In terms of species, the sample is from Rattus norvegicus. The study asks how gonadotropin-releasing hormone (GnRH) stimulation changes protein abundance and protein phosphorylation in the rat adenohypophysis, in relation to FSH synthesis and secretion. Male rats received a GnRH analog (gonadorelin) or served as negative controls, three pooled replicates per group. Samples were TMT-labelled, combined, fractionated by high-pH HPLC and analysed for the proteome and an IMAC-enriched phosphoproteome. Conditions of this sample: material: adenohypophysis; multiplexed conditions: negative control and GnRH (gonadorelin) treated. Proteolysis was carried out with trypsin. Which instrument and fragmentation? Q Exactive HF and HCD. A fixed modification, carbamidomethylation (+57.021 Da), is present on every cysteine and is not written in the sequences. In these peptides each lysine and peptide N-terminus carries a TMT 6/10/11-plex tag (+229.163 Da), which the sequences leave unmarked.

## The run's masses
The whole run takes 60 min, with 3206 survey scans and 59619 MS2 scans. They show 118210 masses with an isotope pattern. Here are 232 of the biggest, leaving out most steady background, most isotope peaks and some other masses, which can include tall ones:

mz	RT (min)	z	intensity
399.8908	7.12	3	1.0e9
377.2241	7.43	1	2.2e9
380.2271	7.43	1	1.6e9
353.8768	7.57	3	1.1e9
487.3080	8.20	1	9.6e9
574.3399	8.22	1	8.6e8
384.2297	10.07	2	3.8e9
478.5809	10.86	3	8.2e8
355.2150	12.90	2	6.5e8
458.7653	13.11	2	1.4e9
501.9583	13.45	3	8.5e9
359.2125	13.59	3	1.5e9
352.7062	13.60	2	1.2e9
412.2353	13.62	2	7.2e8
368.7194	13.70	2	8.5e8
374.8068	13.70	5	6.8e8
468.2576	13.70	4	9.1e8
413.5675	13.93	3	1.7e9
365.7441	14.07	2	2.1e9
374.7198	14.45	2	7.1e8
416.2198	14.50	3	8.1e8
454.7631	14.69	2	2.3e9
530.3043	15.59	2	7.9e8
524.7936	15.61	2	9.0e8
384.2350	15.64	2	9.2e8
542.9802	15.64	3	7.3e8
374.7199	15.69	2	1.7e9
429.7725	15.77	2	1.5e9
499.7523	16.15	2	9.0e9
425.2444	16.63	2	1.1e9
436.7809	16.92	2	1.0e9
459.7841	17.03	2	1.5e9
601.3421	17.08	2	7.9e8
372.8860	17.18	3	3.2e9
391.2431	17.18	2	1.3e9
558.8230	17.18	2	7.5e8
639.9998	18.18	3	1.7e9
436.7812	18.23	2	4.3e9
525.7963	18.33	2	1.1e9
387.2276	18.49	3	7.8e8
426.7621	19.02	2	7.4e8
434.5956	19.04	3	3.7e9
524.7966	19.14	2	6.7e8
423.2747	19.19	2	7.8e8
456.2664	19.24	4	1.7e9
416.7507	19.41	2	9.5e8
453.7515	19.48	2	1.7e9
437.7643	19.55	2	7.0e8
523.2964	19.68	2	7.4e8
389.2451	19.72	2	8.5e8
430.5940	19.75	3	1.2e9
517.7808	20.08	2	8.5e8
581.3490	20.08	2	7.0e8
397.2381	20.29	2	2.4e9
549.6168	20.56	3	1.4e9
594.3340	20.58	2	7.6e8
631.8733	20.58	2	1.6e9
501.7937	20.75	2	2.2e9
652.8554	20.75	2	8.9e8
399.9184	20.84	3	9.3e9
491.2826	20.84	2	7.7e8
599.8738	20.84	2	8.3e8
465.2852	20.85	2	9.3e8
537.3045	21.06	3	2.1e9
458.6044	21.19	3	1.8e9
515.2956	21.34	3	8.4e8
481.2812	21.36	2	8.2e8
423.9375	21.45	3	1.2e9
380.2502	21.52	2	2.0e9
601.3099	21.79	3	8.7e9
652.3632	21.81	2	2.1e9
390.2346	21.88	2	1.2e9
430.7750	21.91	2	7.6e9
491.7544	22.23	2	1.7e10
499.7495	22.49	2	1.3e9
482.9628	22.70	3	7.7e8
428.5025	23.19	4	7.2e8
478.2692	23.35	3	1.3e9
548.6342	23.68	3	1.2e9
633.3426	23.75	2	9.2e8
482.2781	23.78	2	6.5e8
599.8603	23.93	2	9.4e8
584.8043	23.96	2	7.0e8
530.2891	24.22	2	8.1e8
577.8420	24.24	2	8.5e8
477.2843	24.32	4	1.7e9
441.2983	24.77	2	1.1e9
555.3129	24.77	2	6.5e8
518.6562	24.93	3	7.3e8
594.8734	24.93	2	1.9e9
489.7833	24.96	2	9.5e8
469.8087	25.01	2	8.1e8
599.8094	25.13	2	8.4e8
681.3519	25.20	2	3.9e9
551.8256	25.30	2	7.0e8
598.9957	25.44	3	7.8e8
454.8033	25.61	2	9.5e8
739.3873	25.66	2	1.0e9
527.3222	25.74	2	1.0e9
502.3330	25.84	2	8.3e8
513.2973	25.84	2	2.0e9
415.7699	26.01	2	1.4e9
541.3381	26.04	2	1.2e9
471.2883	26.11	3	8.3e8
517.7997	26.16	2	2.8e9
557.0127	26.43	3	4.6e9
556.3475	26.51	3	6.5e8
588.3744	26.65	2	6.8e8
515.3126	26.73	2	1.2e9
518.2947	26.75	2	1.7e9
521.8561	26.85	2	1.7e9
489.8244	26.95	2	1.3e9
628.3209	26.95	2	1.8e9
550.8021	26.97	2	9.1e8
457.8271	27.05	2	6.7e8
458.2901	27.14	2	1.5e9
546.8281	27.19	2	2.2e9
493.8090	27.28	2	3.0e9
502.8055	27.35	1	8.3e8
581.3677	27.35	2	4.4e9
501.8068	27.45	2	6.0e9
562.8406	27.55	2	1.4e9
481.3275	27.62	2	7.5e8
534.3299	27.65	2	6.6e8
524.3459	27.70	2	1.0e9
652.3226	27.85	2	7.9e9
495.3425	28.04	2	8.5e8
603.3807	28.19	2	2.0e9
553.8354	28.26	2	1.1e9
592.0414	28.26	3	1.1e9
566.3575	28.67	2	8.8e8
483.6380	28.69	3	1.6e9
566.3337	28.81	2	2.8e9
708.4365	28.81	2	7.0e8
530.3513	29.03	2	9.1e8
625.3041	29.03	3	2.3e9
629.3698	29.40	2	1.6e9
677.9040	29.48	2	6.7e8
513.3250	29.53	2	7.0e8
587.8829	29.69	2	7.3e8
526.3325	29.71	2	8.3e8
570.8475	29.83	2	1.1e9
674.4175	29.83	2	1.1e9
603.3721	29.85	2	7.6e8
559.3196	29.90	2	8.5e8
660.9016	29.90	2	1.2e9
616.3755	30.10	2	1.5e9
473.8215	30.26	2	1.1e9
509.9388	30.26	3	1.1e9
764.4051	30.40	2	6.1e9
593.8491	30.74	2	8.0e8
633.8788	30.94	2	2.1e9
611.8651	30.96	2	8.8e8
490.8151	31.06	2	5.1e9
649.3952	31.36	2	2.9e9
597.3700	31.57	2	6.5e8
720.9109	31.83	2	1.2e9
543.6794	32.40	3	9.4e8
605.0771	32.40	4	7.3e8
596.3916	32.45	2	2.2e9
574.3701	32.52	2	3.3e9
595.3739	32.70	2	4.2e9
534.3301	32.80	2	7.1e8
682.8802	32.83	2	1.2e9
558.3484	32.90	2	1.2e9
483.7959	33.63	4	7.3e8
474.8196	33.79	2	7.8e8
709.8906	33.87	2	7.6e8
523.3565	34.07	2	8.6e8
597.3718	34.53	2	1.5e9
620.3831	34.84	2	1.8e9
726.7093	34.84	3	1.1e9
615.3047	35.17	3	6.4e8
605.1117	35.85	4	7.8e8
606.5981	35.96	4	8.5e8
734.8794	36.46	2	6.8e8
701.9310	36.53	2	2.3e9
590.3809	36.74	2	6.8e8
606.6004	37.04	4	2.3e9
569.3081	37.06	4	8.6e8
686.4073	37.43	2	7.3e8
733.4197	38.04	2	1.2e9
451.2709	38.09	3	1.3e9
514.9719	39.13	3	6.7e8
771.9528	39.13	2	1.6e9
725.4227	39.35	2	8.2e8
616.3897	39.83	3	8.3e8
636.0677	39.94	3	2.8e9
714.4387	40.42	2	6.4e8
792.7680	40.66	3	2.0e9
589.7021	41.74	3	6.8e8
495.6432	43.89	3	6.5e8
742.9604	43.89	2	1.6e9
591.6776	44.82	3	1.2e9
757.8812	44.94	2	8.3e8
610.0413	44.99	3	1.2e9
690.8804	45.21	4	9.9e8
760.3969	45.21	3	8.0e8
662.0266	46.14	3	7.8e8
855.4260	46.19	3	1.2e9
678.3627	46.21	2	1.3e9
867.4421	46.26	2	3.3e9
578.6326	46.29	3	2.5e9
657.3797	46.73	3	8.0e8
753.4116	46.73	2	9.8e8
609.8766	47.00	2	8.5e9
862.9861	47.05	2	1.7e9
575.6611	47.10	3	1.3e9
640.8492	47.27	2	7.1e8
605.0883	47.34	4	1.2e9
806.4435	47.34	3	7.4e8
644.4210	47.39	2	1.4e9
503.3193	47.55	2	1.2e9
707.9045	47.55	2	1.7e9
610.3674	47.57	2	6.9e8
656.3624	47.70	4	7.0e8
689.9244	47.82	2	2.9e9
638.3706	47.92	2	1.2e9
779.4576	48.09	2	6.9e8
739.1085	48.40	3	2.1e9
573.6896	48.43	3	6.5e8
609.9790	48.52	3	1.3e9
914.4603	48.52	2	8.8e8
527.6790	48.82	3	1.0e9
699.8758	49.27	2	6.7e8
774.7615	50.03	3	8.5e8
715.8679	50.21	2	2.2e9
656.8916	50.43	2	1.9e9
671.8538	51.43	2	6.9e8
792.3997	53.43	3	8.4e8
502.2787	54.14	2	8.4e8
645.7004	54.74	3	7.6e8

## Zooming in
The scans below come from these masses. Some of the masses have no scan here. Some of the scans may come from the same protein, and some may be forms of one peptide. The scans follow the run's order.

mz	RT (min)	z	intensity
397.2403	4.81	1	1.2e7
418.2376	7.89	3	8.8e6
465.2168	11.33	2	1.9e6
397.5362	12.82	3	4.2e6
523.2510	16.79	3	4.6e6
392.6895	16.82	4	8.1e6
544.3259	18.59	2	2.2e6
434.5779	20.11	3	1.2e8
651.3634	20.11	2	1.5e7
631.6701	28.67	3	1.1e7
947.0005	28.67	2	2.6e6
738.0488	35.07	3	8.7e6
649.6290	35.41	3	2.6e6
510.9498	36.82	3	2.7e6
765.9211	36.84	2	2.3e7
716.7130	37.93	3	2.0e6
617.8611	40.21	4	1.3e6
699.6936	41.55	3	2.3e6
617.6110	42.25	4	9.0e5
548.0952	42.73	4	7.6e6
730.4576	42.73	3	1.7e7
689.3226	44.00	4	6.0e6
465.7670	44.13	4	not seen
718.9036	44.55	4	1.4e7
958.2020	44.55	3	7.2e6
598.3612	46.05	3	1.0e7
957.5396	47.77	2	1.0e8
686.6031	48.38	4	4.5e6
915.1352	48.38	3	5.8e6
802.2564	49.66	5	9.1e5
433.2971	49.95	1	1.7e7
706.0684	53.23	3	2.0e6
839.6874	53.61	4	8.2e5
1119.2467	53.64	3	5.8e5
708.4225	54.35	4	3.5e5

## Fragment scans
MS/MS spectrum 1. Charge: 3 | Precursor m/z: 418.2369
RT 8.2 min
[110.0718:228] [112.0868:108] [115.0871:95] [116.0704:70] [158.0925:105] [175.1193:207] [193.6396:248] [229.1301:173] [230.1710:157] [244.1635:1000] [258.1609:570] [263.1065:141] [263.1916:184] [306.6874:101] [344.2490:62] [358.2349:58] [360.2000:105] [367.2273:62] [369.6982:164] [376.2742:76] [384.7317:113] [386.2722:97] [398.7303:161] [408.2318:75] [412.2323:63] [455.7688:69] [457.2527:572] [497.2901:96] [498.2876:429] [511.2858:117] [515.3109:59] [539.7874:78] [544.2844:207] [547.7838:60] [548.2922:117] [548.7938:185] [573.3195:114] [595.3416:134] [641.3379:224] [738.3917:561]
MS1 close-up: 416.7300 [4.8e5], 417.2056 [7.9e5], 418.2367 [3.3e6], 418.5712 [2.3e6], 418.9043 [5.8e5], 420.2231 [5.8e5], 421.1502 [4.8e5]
Ranked matches:
* REPPSPQGR - near certain
Source protein: MAP kinase-activating death domain protein (Madd, O08873)
Ion assignments: y1+ 175.1193; y3+ 360.2000; y4+ 457.2527; y4++ 229.1301; y5+ 544.2844; y6+ 641.3379; y7+ 738.3917; y7++ 369.6982; b1+ 386.2722; b1++ 193.6396; b2+ 515.3109; b2++ 258.1609; b3++ 306.6874; b5++ 398.7303; b7++ 511.2858; y1-NH3+ 158.0925; b2-NH3+ 498.2876; b3-NH3+ 595.3416; p-H2O+++ 412.2323; imm. R-NH3 112.0868; whole tag 230.1710

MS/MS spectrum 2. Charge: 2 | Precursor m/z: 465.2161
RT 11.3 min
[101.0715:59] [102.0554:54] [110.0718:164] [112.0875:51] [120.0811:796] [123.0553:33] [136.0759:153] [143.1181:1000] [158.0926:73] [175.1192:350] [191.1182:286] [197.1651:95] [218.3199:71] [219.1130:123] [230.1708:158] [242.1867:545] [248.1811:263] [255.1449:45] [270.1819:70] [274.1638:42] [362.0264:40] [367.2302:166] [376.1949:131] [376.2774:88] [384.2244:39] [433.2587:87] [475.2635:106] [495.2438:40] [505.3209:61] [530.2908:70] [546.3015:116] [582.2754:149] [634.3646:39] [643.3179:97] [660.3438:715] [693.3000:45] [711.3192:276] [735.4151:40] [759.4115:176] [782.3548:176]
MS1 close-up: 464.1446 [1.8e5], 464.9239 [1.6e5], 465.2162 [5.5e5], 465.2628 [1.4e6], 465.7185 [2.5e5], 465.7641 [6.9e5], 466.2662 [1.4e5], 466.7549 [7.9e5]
Ranked matches: unassigned

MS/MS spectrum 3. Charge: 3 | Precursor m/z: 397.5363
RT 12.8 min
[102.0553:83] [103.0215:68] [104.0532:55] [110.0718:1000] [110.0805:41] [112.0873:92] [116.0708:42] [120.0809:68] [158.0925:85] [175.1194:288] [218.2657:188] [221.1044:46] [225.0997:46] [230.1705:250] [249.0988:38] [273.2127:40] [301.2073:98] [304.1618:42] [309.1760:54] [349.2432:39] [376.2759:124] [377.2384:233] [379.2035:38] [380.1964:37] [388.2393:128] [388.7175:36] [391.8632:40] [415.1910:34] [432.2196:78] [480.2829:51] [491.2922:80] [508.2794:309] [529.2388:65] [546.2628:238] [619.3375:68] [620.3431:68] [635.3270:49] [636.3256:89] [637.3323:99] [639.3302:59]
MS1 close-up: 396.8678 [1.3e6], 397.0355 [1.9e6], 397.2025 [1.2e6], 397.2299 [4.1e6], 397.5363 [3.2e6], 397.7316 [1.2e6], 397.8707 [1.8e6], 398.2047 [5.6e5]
Ranked matches:
* FMHNQER - near certain
Source protein: a variant or close relative of MAP kinase-activating death domain protein (Madd, O08873)
Ion assignments: y1+ 175.1194; y2+ 304.1618; y3+ 432.2196; y4+ 546.2628; b1+ 377.2384; b2+ 508.2794; b4++ 380.1964; y1-NH3+ 158.0925; y3-NH3+ 415.1910; y4-NH3+ 529.2388; a1+ 349.2432; a2+ 480.2829; p-NH3+++ 391.8632; imm. E 102.0553; imm. M 104.0532; imm. H 110.0718; imm. R-NH3 112.0873; imm. F 120.0809; whole tag 230.1705

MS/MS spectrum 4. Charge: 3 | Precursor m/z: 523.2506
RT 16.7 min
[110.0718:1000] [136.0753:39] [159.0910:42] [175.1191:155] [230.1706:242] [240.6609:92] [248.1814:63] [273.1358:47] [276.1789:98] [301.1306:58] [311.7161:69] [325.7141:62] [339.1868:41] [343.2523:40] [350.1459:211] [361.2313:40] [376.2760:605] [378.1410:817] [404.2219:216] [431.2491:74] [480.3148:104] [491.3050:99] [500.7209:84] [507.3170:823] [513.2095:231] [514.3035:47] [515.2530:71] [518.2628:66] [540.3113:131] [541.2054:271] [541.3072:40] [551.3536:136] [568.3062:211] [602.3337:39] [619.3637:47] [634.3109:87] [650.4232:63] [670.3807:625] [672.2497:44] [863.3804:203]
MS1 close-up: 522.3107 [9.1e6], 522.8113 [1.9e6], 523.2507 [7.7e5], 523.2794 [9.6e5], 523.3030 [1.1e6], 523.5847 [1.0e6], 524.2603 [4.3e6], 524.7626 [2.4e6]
Ranked matches:
* SGGHHGGDWSWR - very likely
Source protein: Mannosyl-oligosaccharide glucosidase (Mogs, O88941)
Ion assignments: y1+ 175.1191; y4+ 634.3109; y7+ 863.3804; y8++ 500.7209; b3+ 431.2491; b4+ 568.3062; a4+ 540.3113; imm. H 110.0718; imm. W 159.0910; whole tag 230.1706

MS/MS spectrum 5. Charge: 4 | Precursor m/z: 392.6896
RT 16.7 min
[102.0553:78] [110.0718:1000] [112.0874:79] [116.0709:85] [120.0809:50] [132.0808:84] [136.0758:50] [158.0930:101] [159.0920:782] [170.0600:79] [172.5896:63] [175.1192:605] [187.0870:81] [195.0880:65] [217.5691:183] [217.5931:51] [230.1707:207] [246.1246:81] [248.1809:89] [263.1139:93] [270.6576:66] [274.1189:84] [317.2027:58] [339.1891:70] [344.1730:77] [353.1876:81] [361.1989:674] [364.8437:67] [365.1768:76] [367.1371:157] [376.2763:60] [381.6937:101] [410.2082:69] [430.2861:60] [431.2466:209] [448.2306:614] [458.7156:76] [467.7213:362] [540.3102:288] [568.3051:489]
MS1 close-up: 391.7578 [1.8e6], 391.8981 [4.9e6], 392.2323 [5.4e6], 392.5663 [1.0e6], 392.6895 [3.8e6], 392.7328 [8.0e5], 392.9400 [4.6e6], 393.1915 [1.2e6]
The same neutral mass as scan 4, at another charge and at about the same time. Shared peaks include scan 4's b3+, b4+ and y1+.
Ranked matches:
* SGGHHGGDWSWR - near certain
Source protein: Mannosyl-oligosaccharide glucosidase (Mogs, O88941)
Ion assignments: y1+ 175.1192; y2+ 361.1989; y3+ 448.2306; b1+ 317.2027; b3+ 431.2466; b4+ 568.3051; b5++ 353.1876; b6++ 381.6937; b7++ 410.2082; b8++ 467.7213; y1-NH3+ 158.0930; y2-NH3+ 344.1730; y2-NH3++ 172.5896; b8-H2O++ 458.7156; a4+ 540.3102; int(GH) 195.0880; int(WS-CO) 246.1246; int(WS) 274.1189; int(HGGD) 367.1371; imm. H 110.0718; imm. R-NH3 112.0874; imm. W 159.0920; whole tag 230.1707

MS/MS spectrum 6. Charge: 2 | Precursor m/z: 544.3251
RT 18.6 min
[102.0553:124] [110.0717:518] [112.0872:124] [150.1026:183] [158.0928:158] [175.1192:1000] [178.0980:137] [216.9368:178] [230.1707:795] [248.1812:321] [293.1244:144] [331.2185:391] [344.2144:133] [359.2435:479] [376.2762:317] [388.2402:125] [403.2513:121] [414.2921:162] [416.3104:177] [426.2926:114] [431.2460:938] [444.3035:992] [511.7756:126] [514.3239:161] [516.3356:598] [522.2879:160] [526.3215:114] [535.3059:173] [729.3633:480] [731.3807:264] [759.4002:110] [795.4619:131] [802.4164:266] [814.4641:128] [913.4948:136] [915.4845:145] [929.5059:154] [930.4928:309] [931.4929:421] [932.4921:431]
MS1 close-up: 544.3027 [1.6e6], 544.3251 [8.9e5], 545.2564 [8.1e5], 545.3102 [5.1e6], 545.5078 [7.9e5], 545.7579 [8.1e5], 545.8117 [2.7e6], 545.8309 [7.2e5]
Ranked matches:
* ANVVSNVR - likely
* VNAQTAVR - long shot
More than one sequence is compatible with the scan.
Source protein: Mannosyl-oligosaccharide glucosidase (Mogs, O88941), if the peptide is right
Ion assignments for the first candidate: y1+ 175.1192; b3+ 514.3239; b6+ 814.4641; y1-NH3+ 158.0928; imm. R-NH3 112.0872; whole tag 230.1707

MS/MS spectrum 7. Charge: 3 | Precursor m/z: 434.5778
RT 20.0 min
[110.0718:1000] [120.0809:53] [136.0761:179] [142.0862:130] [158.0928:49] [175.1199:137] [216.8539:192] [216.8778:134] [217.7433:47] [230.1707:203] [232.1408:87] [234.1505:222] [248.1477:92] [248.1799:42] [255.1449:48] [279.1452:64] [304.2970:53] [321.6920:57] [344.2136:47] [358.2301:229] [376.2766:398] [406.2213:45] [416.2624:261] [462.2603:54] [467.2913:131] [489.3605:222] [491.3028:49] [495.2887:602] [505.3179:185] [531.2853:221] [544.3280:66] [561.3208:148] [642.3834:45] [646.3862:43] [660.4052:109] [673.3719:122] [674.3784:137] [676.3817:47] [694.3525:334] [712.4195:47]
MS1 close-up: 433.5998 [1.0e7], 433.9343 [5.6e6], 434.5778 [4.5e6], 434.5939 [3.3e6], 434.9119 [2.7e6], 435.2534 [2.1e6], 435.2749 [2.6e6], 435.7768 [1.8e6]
Ranked matches:
* QHIYDGALR - near certain
Source protein: Mannosyl-oligosaccharide glucosidase (Mogs, O88941)
Ion assignments: y1+ 175.1199; y4+ 416.2624; y5+ 531.2853; y6+ 694.3525; b1+ 358.2301; b2+ 495.2887; b2++ 248.1477; y1-NH3+ 158.0928; a2+ 467.2913; imm. H 110.0718; imm. Y 136.0761; whole tag 230.1707

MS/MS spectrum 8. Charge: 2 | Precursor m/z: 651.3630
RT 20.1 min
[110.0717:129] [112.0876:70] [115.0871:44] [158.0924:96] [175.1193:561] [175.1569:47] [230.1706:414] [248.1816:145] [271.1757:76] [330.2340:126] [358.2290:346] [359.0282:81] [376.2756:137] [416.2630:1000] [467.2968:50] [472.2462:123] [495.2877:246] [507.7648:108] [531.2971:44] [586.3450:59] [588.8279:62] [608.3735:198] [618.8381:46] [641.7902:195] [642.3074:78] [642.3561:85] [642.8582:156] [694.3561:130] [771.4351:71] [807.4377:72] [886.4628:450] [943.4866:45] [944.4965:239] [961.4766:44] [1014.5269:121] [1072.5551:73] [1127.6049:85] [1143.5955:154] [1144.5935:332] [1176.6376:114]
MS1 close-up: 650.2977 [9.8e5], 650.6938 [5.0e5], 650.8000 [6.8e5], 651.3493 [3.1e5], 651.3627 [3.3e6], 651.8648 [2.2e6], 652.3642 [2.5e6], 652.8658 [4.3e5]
The same neutral mass as scan 7, in a different charge state and at about the same time. The peaks in common include that scan's b1+, b2+, y1+, y4+ and y6+.
Ranked matches:
* QHIYDGALR - near certain
Source protein: Mannosyl-oligosaccharide glucosidase (Mogs, O88941)
Ion assignments: y1+ 175.1193; y4+ 416.2630; y6+ 694.3561; y7+ 807.4377; y8+ 944.4965; b1+ 358.2290; b2+ 495.2877; b3+ 608.3735; b4+ 771.4351; b5+ 886.4628; b6+ 943.4866; b6++ 472.2462; b7+ 1014.5269; b7++ 507.7648; b8+ 1127.6049; y1-NH3+ 158.0924; y2-NH3+ 271.1757; a1+ 330.2340; a2+ 467.2968; p-H2O++ 642.3561; imm. H 110.0717; imm. R-NH3 112.0876; whole tag 230.1706

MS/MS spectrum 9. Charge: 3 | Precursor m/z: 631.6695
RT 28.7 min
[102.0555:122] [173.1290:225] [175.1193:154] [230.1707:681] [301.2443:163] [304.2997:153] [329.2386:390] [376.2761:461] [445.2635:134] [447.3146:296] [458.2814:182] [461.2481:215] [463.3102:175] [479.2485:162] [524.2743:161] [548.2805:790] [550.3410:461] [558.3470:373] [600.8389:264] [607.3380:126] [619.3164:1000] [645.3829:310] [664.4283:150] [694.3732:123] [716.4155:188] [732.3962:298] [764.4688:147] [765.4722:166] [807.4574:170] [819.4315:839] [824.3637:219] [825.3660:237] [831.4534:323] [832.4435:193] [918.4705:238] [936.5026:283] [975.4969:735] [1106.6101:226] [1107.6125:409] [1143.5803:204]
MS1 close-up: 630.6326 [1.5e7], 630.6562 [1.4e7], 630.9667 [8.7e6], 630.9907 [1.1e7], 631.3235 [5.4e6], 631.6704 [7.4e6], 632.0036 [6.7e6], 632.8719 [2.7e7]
Ranked matches:
* SQISADSGVSLASASQR - near certain
Source protein: MAP kinase-activating death domain protein (Madd, O08873)
Ion assignments: y1+ 175.1193; y4+ 461.2481; y5+ 548.2805; y6+ 619.3164; y7+ 732.3962; y8+ 819.4315; b2+ 445.2635; b3+ 558.3470; b4+ 645.3829; b5+ 716.4155; b7+ 918.4705; b8+ 975.4969; b10-H2O+ 1143.5803; whole tag 230.1707

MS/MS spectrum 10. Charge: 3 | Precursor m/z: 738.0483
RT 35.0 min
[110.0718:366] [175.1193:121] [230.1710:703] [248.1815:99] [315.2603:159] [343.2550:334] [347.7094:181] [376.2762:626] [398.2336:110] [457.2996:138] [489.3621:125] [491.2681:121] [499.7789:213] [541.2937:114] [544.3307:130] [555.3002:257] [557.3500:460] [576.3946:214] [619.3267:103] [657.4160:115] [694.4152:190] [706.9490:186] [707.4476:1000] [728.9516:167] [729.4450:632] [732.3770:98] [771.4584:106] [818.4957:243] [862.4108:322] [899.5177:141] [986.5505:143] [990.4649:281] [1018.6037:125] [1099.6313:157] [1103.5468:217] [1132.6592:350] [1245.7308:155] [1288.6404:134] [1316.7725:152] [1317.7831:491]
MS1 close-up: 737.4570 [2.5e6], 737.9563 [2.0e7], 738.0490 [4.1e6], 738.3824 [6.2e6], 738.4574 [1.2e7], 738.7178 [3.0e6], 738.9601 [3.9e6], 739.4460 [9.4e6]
Ranked matches:
* DLVHTEGQLQNEEIMAR - very likely
Source protein: Intraflagellar transport 25 (Ift25, B1WC57)
Ion assignments: y1+ 175.1193; y5+ 619.3267; y7+ 862.4108; y8+ 990.4649; y9+ 1103.5468; y11+ 1288.6404; b3+ 557.3500; b4+ 694.4152; b4++ 347.7094; b5++ 398.2336; b7++ 491.2681; b8++ 555.3002; p-NH3+++ 732.3770; imm. H 110.0718; whole tag 230.1710
Further peaks fit a co-eluting peptide: INSLNQSIK (2+, m/z 737.95): y1+ 376.2762; b2+ 457.2996; y2+ 489.3621; b3+ 544.3307; y3+ 576.3946; b4+ 657.4160; b5+ 771.4584; y5+ 818.4957; b6+ 899.5177; b7+ 986.5505; b8+ 1099.6313; y8+ 1132.6592

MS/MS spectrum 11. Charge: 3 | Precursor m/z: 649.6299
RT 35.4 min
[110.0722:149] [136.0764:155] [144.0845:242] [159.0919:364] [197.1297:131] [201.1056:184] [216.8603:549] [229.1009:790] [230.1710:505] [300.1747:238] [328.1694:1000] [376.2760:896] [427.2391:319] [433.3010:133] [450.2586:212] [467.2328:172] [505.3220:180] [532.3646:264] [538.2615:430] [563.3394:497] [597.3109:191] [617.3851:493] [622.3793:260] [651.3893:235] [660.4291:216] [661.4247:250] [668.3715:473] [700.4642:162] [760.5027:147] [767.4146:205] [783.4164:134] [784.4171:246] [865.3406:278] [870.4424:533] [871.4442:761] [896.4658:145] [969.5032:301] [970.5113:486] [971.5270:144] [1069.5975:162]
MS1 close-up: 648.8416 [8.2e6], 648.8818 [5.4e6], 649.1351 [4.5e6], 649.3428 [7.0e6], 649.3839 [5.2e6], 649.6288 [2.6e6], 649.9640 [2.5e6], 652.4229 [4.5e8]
Ranked matches:
* CDGMN[+0.9840]GWEVAGDHIR - toss-up
Source protein: Similar to RIKEN cDNA 9330182L06 (Predicted), isoform CRA_a (Elapor2, A6K224), if the peptide is right
Ion assignments: y5+ 597.3109; y7+ 767.4146; y8+ 896.4658; b6+ 865.3406; imm. H 110.0722; imm. W 159.0919; whole tag 230.1710

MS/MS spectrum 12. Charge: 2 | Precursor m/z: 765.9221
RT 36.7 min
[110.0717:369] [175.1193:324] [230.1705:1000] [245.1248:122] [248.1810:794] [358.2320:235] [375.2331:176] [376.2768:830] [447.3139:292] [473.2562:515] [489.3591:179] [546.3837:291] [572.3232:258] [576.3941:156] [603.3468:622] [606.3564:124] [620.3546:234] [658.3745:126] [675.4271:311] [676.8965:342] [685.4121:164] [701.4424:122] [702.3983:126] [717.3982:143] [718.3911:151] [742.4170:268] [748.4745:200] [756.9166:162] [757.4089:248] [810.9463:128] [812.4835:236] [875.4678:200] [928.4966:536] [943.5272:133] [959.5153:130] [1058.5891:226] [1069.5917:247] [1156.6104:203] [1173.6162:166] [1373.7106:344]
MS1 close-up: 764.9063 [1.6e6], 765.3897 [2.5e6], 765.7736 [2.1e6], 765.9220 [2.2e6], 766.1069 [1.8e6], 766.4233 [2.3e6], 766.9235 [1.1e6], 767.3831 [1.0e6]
Ranked matches:
* QDVIQDVEISR - near certain
Source protein: MAP kinase-activating death domain protein (Madd, O08873)
Ion assignments: y1+ 175.1193; y3+ 375.2331; y5+ 603.3468; y8+ 959.5153; y9+ 1058.5891; y10+ 1173.6162; b1+ 358.2320; b2+ 473.2562; b3+ 572.3232; b4+ 685.4121; b6+ 928.4966; b8+ 1156.6104; y2-NH3+ 245.1248; p-H2O++ 756.9166; p-NH3++ 757.4089; whole tag 230.1705

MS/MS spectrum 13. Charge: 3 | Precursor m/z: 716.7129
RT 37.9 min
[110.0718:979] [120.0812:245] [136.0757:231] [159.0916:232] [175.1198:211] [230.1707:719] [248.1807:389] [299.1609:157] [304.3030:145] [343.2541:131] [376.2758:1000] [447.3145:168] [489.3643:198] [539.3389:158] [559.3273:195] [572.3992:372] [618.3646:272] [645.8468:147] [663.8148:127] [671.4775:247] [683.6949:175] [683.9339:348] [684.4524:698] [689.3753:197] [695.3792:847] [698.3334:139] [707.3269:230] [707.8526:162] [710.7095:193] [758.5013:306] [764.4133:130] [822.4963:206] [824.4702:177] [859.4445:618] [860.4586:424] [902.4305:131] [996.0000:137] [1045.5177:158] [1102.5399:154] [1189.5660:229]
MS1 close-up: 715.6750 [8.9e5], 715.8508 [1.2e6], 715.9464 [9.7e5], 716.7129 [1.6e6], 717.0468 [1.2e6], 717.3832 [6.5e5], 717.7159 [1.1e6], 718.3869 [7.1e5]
Ranked matches:
* LTDNGEWGSHSVM[+15.9949]LK - near certain
Source protein: Similar to RIKEN cDNA 9330182L06 (Predicted), isoform CRA_a (Elapor2, A6K224)
Ion assignments: y1+ 376.2758; y2+ 489.3643; y5+ 822.4963; b1+ 343.2541; b3+ 559.3273; b6+ 859.4445; b7+ 1045.5177; b8+ 1102.5399; b9+ 1189.5660; b10++ 663.8148; b11++ 707.3269; y3-CH4SO+ 572.3992; y5-CH4SO+ 758.5013; b11-H2O++ 698.3334; p-CH4SO+++ 695.3792; p-H2O+++ 710.7095; imm. H 110.0718; imm. W 159.0916; whole tag 230.1707

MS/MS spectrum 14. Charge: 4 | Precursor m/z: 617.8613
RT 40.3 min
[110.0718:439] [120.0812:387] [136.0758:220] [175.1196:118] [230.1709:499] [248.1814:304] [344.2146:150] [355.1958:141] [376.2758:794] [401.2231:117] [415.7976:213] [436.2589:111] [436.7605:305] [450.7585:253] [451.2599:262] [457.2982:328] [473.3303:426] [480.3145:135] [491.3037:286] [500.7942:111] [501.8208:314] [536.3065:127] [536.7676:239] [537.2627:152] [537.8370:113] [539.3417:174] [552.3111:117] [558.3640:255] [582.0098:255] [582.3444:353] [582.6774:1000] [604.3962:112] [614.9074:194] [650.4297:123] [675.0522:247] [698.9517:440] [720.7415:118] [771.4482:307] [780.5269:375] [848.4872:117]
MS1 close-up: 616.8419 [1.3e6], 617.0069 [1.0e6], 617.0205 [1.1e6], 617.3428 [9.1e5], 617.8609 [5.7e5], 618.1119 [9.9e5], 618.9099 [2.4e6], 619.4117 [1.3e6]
Ranked matches:
* IHNN[+0.9840]TFDPALIGDKPK - toss-up
* IHN[+0.9840]NTFDPALIGDKPK - toss-up
Localization is not certain.
Source protein: MAP kinase-activating death domain protein (Madd, O08873)
Ion assignments for the first candidate: y1+ 376.2758; y2+ 473.3303; y3++ 415.7976; y5++ 501.8208; y6++ 558.3640; y7++ 614.9074; y8++ 650.4297; y9++ 698.9517; b2+ 480.3145; b4++ 355.1958; b7++ 536.7676; imm. H 110.0718; imm. F 120.0812; whole tag 230.1709

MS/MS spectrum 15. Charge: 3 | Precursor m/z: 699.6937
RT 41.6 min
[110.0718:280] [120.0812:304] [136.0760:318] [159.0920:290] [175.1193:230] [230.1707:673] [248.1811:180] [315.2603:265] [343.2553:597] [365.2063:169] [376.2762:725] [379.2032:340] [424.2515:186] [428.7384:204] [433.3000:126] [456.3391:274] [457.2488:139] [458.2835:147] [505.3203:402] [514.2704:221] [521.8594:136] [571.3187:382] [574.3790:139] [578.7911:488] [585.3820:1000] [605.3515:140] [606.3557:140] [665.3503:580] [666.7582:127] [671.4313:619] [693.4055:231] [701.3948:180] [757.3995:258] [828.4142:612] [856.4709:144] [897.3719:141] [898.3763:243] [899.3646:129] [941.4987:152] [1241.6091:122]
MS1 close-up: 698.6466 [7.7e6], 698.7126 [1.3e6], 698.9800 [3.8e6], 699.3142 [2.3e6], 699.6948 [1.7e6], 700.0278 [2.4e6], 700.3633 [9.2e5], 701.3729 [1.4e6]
Ranked matches:
* GHFWVGNELYCEK - near certain
Source protein: PDZ and LIM domain protein 2 (Pdlim2, Q6AYD6)
Ion assignments: y1+ 376.2762; y2+ 505.3203; y3+ 665.3503; y4+ 828.4142; y5+ 941.4987; y8+ 1241.6091; b2+ 424.2515; b3+ 571.3187; b4+ 757.3995; b4++ 379.2032; b5+ 856.4709; b5++ 428.7384; b6++ 457.2488; b7++ 514.2704; b8++ 578.7911; imm. H 110.0718; imm. F 120.0812; imm. Y 136.0760; imm. W 159.0920; whole tag 230.1707

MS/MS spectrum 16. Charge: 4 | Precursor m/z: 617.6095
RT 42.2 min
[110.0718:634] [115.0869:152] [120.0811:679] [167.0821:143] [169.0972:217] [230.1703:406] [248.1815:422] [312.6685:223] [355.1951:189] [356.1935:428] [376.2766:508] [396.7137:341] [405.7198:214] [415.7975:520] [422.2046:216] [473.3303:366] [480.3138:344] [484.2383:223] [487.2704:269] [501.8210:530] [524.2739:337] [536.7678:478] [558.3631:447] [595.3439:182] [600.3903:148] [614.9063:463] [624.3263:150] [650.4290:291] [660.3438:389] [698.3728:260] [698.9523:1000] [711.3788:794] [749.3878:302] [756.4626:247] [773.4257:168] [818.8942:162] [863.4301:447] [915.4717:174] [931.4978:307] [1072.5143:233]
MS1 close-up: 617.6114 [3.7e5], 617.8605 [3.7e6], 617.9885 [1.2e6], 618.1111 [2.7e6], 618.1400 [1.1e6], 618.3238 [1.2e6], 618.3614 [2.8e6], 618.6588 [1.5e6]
Ranked matches:
* IHNNTFDPALIGDKPK - very likely
Source protein: MAP kinase-activating death domain protein (Madd, O08873)
Ion assignments: y1+ 376.2766; y2+ 473.3303; y3++ 415.7975; y5++ 501.8210; y6++ 558.3631; y7++ 614.9063; y8++ 650.4290; y9++ 698.9523; y10++ 756.4626; b2+ 480.3138; b5-NH3++ 396.7137; int(PA) 169.0972; imm. H 110.0718; imm. F 120.0811; whole tag 230.1703

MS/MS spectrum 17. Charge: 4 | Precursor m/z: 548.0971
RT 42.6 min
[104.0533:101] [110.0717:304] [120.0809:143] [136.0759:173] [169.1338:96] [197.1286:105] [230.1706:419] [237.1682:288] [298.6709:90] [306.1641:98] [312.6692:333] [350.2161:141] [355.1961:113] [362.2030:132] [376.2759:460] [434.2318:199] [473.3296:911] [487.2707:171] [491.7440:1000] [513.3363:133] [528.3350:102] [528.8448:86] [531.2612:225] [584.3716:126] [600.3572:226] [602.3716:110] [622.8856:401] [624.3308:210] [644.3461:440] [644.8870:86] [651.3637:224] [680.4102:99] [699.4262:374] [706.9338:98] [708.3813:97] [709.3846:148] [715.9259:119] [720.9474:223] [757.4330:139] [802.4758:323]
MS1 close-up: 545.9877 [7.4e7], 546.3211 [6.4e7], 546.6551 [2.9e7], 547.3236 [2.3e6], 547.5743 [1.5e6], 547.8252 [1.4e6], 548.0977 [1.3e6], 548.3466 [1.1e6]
Ranked matches:
* LQEVSTKPVYIPK - near certain
Source protein: E3 ubiquitin/ISG15 ligase TRIM25 (Trim25, Q6P7B3)
Ion assignments: y1+ 376.2759; y2+ 473.3296; y2++ 237.1682; b3+ 600.3572; b4+ 699.4262; b7++ 622.8856; b9++ 720.9474; b10++ 802.4758; imm. Y 136.0759; whole tag 230.1706
Further peaks fit a co-eluting peptide: GDEILAATMKPPEK (4+, m/z 547.57): b3+ 531.2612; y3+ 602.3716; b4+ 644.3461; b5+ 757.4330

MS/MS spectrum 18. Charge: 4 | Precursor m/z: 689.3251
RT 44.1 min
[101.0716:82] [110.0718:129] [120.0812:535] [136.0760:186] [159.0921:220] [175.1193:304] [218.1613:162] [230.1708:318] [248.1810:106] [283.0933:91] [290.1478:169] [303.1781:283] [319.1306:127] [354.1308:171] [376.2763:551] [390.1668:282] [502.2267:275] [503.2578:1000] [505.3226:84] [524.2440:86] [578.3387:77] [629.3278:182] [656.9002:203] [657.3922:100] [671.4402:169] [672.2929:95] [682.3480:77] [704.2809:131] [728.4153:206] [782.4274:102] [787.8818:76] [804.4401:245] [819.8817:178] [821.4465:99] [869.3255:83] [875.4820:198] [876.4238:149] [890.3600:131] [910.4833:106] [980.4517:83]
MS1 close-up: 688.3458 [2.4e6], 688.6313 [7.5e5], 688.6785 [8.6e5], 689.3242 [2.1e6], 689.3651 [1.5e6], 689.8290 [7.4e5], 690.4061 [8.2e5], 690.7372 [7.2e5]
Ranked matches:
* LQEVPHEGPM[+15.9949]CDLLWSDPDDR - very likely
Source protein: Serine/threonine-protein phosphatase 2A catalytic subunit alpha isoform (Ppp2ca, P63331) (or a close relative)
Ion assignments: y1+ 175.1193; y2+ 290.1478; y4+ 502.2267; y6+ 704.2809; y7+ 890.3600; b10++ 682.3480; b12++ 819.8817; b13++ 876.4238; imm. Q 101.0716; imm. H 110.0718; imm. W 159.0921; whole tag 230.1708

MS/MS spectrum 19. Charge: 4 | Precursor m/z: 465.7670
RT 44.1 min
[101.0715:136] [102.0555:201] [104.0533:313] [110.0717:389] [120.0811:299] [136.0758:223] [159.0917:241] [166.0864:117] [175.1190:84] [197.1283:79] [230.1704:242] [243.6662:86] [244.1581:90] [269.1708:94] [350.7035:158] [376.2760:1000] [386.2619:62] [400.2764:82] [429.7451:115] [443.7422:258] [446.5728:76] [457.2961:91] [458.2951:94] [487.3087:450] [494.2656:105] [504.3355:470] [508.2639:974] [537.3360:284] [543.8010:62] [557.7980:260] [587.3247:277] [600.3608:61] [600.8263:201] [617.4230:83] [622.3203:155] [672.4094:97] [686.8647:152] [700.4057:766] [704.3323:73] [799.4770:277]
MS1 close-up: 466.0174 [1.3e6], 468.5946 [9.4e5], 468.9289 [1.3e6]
Ranked matches:
* GIHYWEVELQK - near certain
Source protein: E3 ubiquitin/ISG15 ligase TRIM25 (Trim25, Q6P7B3)
Ion assignments: y1+ 376.2760; y2+ 504.3355; y3+ 617.4230; b2+ 400.2764; b3+ 537.3360; b3++ 269.1708; b4+ 700.4057; b4++ 350.7035; b5++ 443.7422; b6++ 508.2639; b7++ 557.7980; b8++ 622.3203; y2-NH3+ 487.3087; y2-NH3++ 244.1581; imm. Q 101.0715; imm. E 102.0555; imm. H 110.0717; imm. Y 136.0758; imm. W 159.0917; whole tag 230.1704

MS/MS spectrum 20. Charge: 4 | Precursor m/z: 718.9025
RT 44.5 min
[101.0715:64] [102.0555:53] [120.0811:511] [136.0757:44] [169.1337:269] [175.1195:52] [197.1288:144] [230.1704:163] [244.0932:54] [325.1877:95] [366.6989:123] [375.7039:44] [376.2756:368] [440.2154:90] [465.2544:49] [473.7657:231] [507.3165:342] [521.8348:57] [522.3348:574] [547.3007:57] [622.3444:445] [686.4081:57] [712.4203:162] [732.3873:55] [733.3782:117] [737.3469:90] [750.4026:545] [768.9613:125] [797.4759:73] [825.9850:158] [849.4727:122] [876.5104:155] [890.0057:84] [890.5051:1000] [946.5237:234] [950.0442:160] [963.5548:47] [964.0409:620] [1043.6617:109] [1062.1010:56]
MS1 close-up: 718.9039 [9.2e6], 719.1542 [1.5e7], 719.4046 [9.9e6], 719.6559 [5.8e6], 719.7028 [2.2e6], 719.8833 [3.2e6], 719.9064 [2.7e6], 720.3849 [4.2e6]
Ranked matches:
* QQSIKPGPELGGEFPVQDMK - near certain
Source protein: MAP kinase-activating death domain protein (Madd, O08873)
Ion assignments: y1+ 376.2756; y2+ 507.3165; y3+ 622.3444; y4+ 750.4026; y4++ 375.7039; y5+ 849.4727; y6+ 946.5237; y6++ 473.7657; y7++ 547.3007; b4+ 686.4081; b5+ 1043.6617; b5++ 522.3348; b9++ 712.4203; b10++ 768.9613; b11++ 797.4759; b12++ 825.9850; b13++ 890.5051; b14++ 964.0409; b16++ 1062.1010; y4-H2O+ 732.3873; y4-NH3+ 733.3782; y4-H2O++ 366.6989; y6-NH3++ 465.2544; int(PV-CO) 169.1337; int(PV) 197.1288; int(QD) 244.0932; int(PVQ) 325.1877; int(PVQD) 440.2154; imm. Q 101.0715; imm. E 102.0555; imm. F 120.0811; whole tag 230.1704

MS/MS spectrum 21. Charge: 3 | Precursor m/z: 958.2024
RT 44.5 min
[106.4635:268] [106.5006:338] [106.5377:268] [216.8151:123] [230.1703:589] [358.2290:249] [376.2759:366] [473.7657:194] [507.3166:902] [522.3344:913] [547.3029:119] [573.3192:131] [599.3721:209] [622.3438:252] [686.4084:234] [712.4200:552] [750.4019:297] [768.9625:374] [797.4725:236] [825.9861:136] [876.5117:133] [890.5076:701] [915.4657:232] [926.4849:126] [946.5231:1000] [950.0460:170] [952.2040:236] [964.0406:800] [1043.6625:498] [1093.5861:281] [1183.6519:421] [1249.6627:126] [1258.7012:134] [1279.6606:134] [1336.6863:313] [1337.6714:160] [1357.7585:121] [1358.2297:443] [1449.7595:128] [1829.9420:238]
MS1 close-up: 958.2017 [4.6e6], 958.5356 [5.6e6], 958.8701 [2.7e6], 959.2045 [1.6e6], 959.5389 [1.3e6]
The same neutral mass as scan 20, in a different charge state and at about the same time. The peaks in common include scan 20's b14++, y1+, y2+, y3+, y4+, y6+, y6++ and y7++.
Ranked matches:
* QQSIKPGPELGGEFPVQDMK - near certain
Source protein: MAP kinase-activating death domain protein (Madd, O08873)
Ion assignments: y1+ 376.2759; y2+ 507.3166; y3+ 622.3438; y4+ 750.4019; y6+ 946.5231; y6++ 473.7657; y7+ 1093.5861; y7++ 547.3029; y9+ 1279.6606; y10+ 1336.6863; y11+ 1449.7595; y15+ 1829.9420; y15++ 915.4657; b1+ 358.2290; b3+ 573.3192; b4+ 686.4084; b5+ 1043.6625; b5++ 522.3344; b7++ 599.3721; b9++ 712.4200; b10++ 768.9625; b11++ 797.4725; b12++ 825.9861; b13++ 890.5076; b14++ 964.0406; b18++ 1183.6519; y19-NH3++ 1249.6627; p-H2O+++ 952.2040; whole tag 230.1703

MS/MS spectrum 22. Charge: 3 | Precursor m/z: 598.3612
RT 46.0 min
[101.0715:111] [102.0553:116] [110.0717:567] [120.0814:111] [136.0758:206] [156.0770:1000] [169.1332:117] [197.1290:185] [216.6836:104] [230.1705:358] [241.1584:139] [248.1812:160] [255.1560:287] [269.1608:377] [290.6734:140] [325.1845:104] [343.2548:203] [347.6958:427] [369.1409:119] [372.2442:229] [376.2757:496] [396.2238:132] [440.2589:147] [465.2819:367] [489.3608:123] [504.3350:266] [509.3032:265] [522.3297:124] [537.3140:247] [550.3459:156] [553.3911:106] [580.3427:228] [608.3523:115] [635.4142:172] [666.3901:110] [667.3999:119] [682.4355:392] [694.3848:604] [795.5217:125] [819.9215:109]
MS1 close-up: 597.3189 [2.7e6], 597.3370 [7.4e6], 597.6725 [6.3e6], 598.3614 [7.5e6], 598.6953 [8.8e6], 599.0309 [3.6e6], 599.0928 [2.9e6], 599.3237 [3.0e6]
Ranked matches:
* AAHANPPTLLLPVIH - near certain
Source protein: Mannosyl-oligosaccharide glucosidase (Mogs, O88941)
Ion assignments: y1+ 156.0770; y2+ 269.1608; y4+ 465.2819; y10++ 550.3459; b2+ 372.2442; b3+ 509.3032; b3++ 255.1560; b4+ 580.3427; b4++ 290.6734; b5+ 694.3848; b5++ 347.6958; b6++ 396.2238; b10++ 608.3523; a5+ 666.3901; int(PV-CO) 169.1332; int(PV) 197.1290; int(PPTLL) 522.3297; int(PPTLLL) 635.4142; imm. H 110.0717; whole tag 230.1705

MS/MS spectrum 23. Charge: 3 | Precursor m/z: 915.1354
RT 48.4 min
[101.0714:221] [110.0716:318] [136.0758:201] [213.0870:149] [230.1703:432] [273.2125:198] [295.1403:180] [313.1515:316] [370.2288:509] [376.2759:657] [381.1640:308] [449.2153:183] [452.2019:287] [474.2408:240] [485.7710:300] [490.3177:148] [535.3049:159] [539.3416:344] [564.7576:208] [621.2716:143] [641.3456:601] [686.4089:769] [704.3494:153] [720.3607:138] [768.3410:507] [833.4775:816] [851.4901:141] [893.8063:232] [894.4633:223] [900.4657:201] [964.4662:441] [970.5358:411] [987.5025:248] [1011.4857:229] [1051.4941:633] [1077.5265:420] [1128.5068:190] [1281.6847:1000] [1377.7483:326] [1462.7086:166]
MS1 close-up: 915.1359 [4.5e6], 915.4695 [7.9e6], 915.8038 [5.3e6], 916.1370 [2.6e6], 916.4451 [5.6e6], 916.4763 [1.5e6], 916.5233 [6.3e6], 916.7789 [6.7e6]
Ranked matches:
* EDM[+15.9949]FPVSPSQVPDVHFFYK - near certain
Source protein: Similar to RIKEN cDNA 9330182L06 (Predicted), isoform CRA_a (Elapor2, A6K224)
Ion assignments: y1+ 376.2759; y2+ 539.3416; y3+ 686.4089; y4+ 833.4775; y5+ 970.5358; y5++ 485.7710; y6++ 535.3049; y8+ 1281.6847; y8++ 641.3456; b2+ 474.2408; b3+ 621.2716; b4+ 768.3410; b6+ 964.4662; b7+ 1051.4941; b11+ 1462.7086; b4-CH4SO+ 704.3494; b6-CH4SO+ 900.4657; b7-CH4SO+ 987.5025; p-CH4SO+++ 893.8063; int(PD) 213.0870; int(PSQ-H2O) 295.1403; int(PSQ) 313.1515; int(PDVH) 449.2153; imm. Q 101.0714; imm. H 110.0716; imm. Y 136.0758; whole tag 230.1703

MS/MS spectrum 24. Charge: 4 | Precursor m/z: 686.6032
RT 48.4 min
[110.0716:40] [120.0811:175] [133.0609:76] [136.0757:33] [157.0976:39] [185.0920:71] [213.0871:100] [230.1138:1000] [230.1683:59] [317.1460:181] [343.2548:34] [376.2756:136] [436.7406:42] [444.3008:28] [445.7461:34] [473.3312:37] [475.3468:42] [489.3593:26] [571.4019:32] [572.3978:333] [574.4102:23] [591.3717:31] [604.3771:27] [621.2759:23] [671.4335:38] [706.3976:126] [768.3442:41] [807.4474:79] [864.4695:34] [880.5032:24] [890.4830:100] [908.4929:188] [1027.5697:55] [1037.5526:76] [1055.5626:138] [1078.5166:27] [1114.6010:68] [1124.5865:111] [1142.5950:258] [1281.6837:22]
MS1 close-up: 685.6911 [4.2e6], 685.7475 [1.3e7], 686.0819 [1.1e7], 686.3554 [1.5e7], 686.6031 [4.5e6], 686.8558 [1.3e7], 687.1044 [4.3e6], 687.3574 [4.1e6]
Same neutral mass as scan 23, in a different charge state and at about the same time. Shared peaks include scan 23's b3+, b4+, y1+ and y8+.
Ranked matches:
* EDM[+15.9949]FPVSPSQVPDVHFFYK - very likely
Source protein: Similar to RIKEN cDNA 9330182L06 (Predicted), isoform CRA_a (Elapor2, A6K224)
Ion assignments: y1+ 376.2756; y8+ 1281.6837; b3+ 621.2759; b4+ 768.3442; imm. H 110.0716; imm. F 120.0811; imm. Y 136.0757; whole tag 230.1683

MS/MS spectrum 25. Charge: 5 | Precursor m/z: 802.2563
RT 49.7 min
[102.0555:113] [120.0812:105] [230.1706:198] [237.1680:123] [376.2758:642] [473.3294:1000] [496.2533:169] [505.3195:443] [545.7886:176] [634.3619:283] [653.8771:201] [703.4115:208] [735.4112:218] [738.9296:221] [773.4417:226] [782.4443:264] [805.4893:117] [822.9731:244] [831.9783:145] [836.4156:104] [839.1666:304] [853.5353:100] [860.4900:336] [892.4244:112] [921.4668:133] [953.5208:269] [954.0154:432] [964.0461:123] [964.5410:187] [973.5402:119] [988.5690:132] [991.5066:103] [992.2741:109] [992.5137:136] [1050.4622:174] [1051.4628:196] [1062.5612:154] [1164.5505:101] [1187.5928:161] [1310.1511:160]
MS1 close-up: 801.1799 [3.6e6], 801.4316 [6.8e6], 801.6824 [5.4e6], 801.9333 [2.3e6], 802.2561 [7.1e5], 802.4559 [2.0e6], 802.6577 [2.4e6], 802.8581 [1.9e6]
Ranked matches:
* SLKEENFVASVGPEVIKPVFDLGETEEK - very likely
Source protein: MAP kinase-activating death domain protein (Madd, O08873)
Ion assignments: y1+ 376.2758; y2+ 505.3195; y3+ 634.3619; y4+ 735.4112; y6+ 921.4668; b7++ 653.8771; b8++ 703.4115; b9++ 738.9296; b10++ 782.4443; b11++ 831.9783; b12++ 860.4900; b14++ 973.5402; b17+++ 839.1666; b10-H2O++ 773.4417; b11-H2O++ 822.9731; b14-H2O++ 964.5410; imm. E 102.0555; imm. F 120.0812; whole tag 230.1706

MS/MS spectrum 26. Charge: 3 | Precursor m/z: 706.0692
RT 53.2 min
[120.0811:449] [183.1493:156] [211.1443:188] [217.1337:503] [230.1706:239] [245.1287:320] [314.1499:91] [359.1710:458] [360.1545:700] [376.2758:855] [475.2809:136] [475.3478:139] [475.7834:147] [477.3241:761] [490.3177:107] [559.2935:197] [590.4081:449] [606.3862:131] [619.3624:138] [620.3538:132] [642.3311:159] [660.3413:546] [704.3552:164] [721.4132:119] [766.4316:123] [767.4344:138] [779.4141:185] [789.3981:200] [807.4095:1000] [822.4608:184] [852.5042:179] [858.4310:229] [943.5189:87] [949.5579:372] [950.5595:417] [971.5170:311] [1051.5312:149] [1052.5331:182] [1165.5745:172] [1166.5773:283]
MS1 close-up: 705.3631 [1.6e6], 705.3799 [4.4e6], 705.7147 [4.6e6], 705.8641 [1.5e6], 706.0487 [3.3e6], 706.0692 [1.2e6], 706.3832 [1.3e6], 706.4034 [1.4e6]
Ranked matches:
* WSSNPGLPLLTDMVK - near certain
Source protein: Mannosyl-oligosaccharide glucosidase (Mogs, O88941)
Ion assignments: y1+ 376.2758; y2+ 475.3478; y3+ 606.3862; y4+ 721.4132; y5+ 822.4608; b4+ 704.3552; b6+ 858.4310; b7+ 971.5170; a7+ 943.5189; whole tag 230.1706

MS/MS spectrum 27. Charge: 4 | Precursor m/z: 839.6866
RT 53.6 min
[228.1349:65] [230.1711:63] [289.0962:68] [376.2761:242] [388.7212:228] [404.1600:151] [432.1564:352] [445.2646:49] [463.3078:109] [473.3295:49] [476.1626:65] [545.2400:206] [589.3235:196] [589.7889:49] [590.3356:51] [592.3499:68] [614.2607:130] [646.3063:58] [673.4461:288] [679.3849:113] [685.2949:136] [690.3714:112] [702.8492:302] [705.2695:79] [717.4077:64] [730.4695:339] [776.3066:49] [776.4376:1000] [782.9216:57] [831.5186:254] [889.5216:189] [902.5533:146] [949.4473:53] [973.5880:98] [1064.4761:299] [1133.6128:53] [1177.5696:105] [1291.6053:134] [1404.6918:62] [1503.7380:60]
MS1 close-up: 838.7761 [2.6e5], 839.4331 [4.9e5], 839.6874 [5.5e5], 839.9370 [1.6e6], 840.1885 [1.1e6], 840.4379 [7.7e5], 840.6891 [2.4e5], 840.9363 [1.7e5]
Ranked matches:
* EMVTGSDDLNLVGAFVCQSTIIPSESK - near certain
Source protein: Similar to RIKEN cDNA 9330182L06 (Predicted), isoform CRA_a (Elapor2, A6K224)
Ion assignments: y1+ 376.2761; y2+ 463.3078; y3+ 592.3499; y4+ 679.3849; y5+ 776.4376; y5++ 388.7212; y6+ 889.5216; y6++ 445.2646; b3+ 589.3235; b4+ 690.3714; b7+ 949.4473; b8+ 1064.4761; b9+ 1177.5696; b10+ 1291.6053; b11+ 1404.6918; int(LN) 228.1349; int(CQ) 289.0962; whole tag 230.1711

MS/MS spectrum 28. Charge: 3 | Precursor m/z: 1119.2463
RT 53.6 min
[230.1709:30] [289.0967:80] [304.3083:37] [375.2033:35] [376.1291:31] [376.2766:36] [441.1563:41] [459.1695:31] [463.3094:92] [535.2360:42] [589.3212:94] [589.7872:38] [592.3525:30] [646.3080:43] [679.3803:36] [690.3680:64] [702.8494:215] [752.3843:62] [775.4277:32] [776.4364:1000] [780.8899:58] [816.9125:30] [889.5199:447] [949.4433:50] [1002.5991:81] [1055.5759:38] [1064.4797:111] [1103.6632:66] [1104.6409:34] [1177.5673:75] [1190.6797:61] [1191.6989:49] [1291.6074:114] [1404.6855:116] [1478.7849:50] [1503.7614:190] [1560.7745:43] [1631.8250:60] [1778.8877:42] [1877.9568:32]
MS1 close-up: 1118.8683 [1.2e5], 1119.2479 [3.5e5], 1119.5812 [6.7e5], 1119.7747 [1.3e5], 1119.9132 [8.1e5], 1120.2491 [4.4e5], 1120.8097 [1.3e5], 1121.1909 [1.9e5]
The same neutral mass as scan 27, in a different charge state and at about the same time. Recurring here: that scan's b10+, b11+, y1+, y2+, y3+, y4+, y5+ and y6+.
Ranked matches:
* EMVTGSDDLNLVGAFVCQSTIIPSESK - near certain
Source protein: Similar to RIKEN cDNA 9330182L06 (Predicted), isoform CRA_a (Elapor2, A6K224)
Ion assignments: y1+ 376.2766; y2+ 463.3094; y3+ 592.3525; y4+ 679.3803; y5+ 776.4364; y6+ 889.5199; y7+ 1002.5991; y8+ 1103.6632; y9+ 1190.6797; y11+ 1478.7849; b3+ 589.3212; b4+ 690.3680; b7+ 949.4433; b8+ 1064.4797; b9+ 1177.5673; b10+ 1291.6074; b11+ 1404.6855; b12+ 1503.7614; b13+ 1560.7745; b14+ 1631.8250; b15+ 1778.8877; b16+ 1877.9568; int(CQ) 289.0967; int(VGAF) 375.2033; int(CQS) 376.1291; int(FVCQ) 535.2360; whole tag 230.1709

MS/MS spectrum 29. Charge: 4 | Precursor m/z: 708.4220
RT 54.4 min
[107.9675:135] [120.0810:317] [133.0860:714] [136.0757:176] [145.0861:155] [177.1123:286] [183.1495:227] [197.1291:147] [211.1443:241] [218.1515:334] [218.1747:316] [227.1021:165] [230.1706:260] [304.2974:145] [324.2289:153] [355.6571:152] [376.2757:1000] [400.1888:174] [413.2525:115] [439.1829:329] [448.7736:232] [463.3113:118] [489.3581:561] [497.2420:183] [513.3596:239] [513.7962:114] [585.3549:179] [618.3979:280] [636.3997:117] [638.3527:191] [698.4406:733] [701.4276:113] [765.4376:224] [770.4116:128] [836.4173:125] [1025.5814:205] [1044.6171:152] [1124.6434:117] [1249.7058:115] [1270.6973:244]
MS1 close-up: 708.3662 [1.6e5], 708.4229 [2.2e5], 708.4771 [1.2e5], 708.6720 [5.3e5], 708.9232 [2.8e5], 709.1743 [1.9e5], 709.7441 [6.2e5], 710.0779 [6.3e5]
Ranked matches:
* VIAPTNAEVLPILPEPESLELK - very likely
Source protein: MAP kinase-activating death domain protein (Madd, O08873)
Ion assignments: y1+ 376.2757; y2+ 489.3581; y3+ 618.3979; y7+ 1044.6171; y9+ 1270.6973; b3+ 513.3596; b8+ 1025.5814; b9+ 1124.6434; y7-H2O++ 513.7962; int(LPI) 324.2289; whole tag 230.1706

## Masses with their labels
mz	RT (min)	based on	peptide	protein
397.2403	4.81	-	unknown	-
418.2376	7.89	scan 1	REPPSPQGR	Madd
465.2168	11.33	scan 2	unknown	-
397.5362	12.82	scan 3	FMHNQER	a variant or close relative of Madd
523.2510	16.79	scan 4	SGGHHGGDWSWR	Mogs
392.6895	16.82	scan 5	SGGHHGGDWSWR	Mogs
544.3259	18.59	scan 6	ANVVSNVR (uncertain)	Mogs, if the peptide is right
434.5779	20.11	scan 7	QHIYDGALR	Mogs
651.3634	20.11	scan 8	QHIYDGALR	Mogs
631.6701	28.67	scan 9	SQISADSGVSLASASQR	Madd
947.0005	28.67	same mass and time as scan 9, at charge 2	SQISADSGVSLASASQR	Madd
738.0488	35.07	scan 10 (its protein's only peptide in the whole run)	DLVHTEGQLQNEEIMAR	Ift25 (rests on one peptide)
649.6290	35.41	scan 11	CDGMN[+0.9840]GWEVAGDHIR (only a guess)	Elapor2, if the peptide is right
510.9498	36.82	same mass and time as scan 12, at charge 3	QDVIQDVEISR	Madd
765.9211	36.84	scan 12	QDVIQDVEISR	Madd
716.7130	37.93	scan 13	LTDNGEWGSHSVM[+15.9949]LK	Elapor2
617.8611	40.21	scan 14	IHNN[+0.9840]TFDPALIGDKPK (site uncertain)	Madd
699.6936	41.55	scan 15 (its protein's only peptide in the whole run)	GHFWVGNELYCEK	Pdlim2 (rests on one peptide)
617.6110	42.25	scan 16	IHNNTFDPALIGDKPK	Madd
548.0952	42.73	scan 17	LQEVSTKPVYIPK	Trim25
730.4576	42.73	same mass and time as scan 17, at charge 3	LQEVSTKPVYIPK	Trim25
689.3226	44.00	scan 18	LQEVPHEGPM[+15.9949]CDLLWSDPDDR	Ppp2ca (or a close relative)
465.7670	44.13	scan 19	GIHYWEVELQK	Trim25
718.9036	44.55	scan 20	QQSIKPGPELGGEFPVQDMK	Madd
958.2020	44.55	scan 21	QQSIKPGPELGGEFPVQDMK	Madd
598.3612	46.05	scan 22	AAHANPPTLLLPVIH	Mogs
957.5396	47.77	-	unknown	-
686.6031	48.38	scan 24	EDM[+15.9949]FPVSPSQVPDVHFFYK	Elapor2
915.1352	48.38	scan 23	EDM[+15.9949]FPVSPSQVPDVHFFYK	Elapor2
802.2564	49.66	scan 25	SLKEENFVASVGPEVIKPVFDLGETEEK	Madd
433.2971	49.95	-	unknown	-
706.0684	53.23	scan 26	WSSNPGLPLLTDMVK	Mogs
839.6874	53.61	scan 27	EMVTGSDDLNLVGAFVCQSTIIPSESK	Elapor2
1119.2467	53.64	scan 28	EMVTGSDDLNLVGAFVCQSTIIPSESK	Elapor2
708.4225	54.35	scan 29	VIAPTNAEVLPILPEPESLELK	Madd

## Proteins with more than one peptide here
- Scans 1, 3, 9, 12, 14, 16, 20, 21, 25 and 29: 8 peptides of MAP kinase-activating death domain protein (Madd, O08873) or of its close relatives.
- Scans 4, 5, 7, 8, 22 and 26: 4 peptides of Mannosyl-oligosaccharide glucosidase (Mogs, O88941). These scans cover residues 158-166, 175-186, 263-277 and 504-518 of its 834 residues. Scan 6 may belong here too.
- Scans 13, 23, 24, 27 and 28: 3 peptides of Similar to RIKEN cDNA 9330182L06 (Predicted), isoform CRA_a (Elapor2, A6K224). These scans cover residues 236-250, 740-766 and 799-817 of its 1027 residues. Scan 11 may belong here too.
- Scans 17 and 19: 2 peptides of E3 ubiquitin/ISG15 ligase TRIM25 (Trim25, Q6P7B3). These scans cover residues 313-325 and 524-534 of its 643 residues.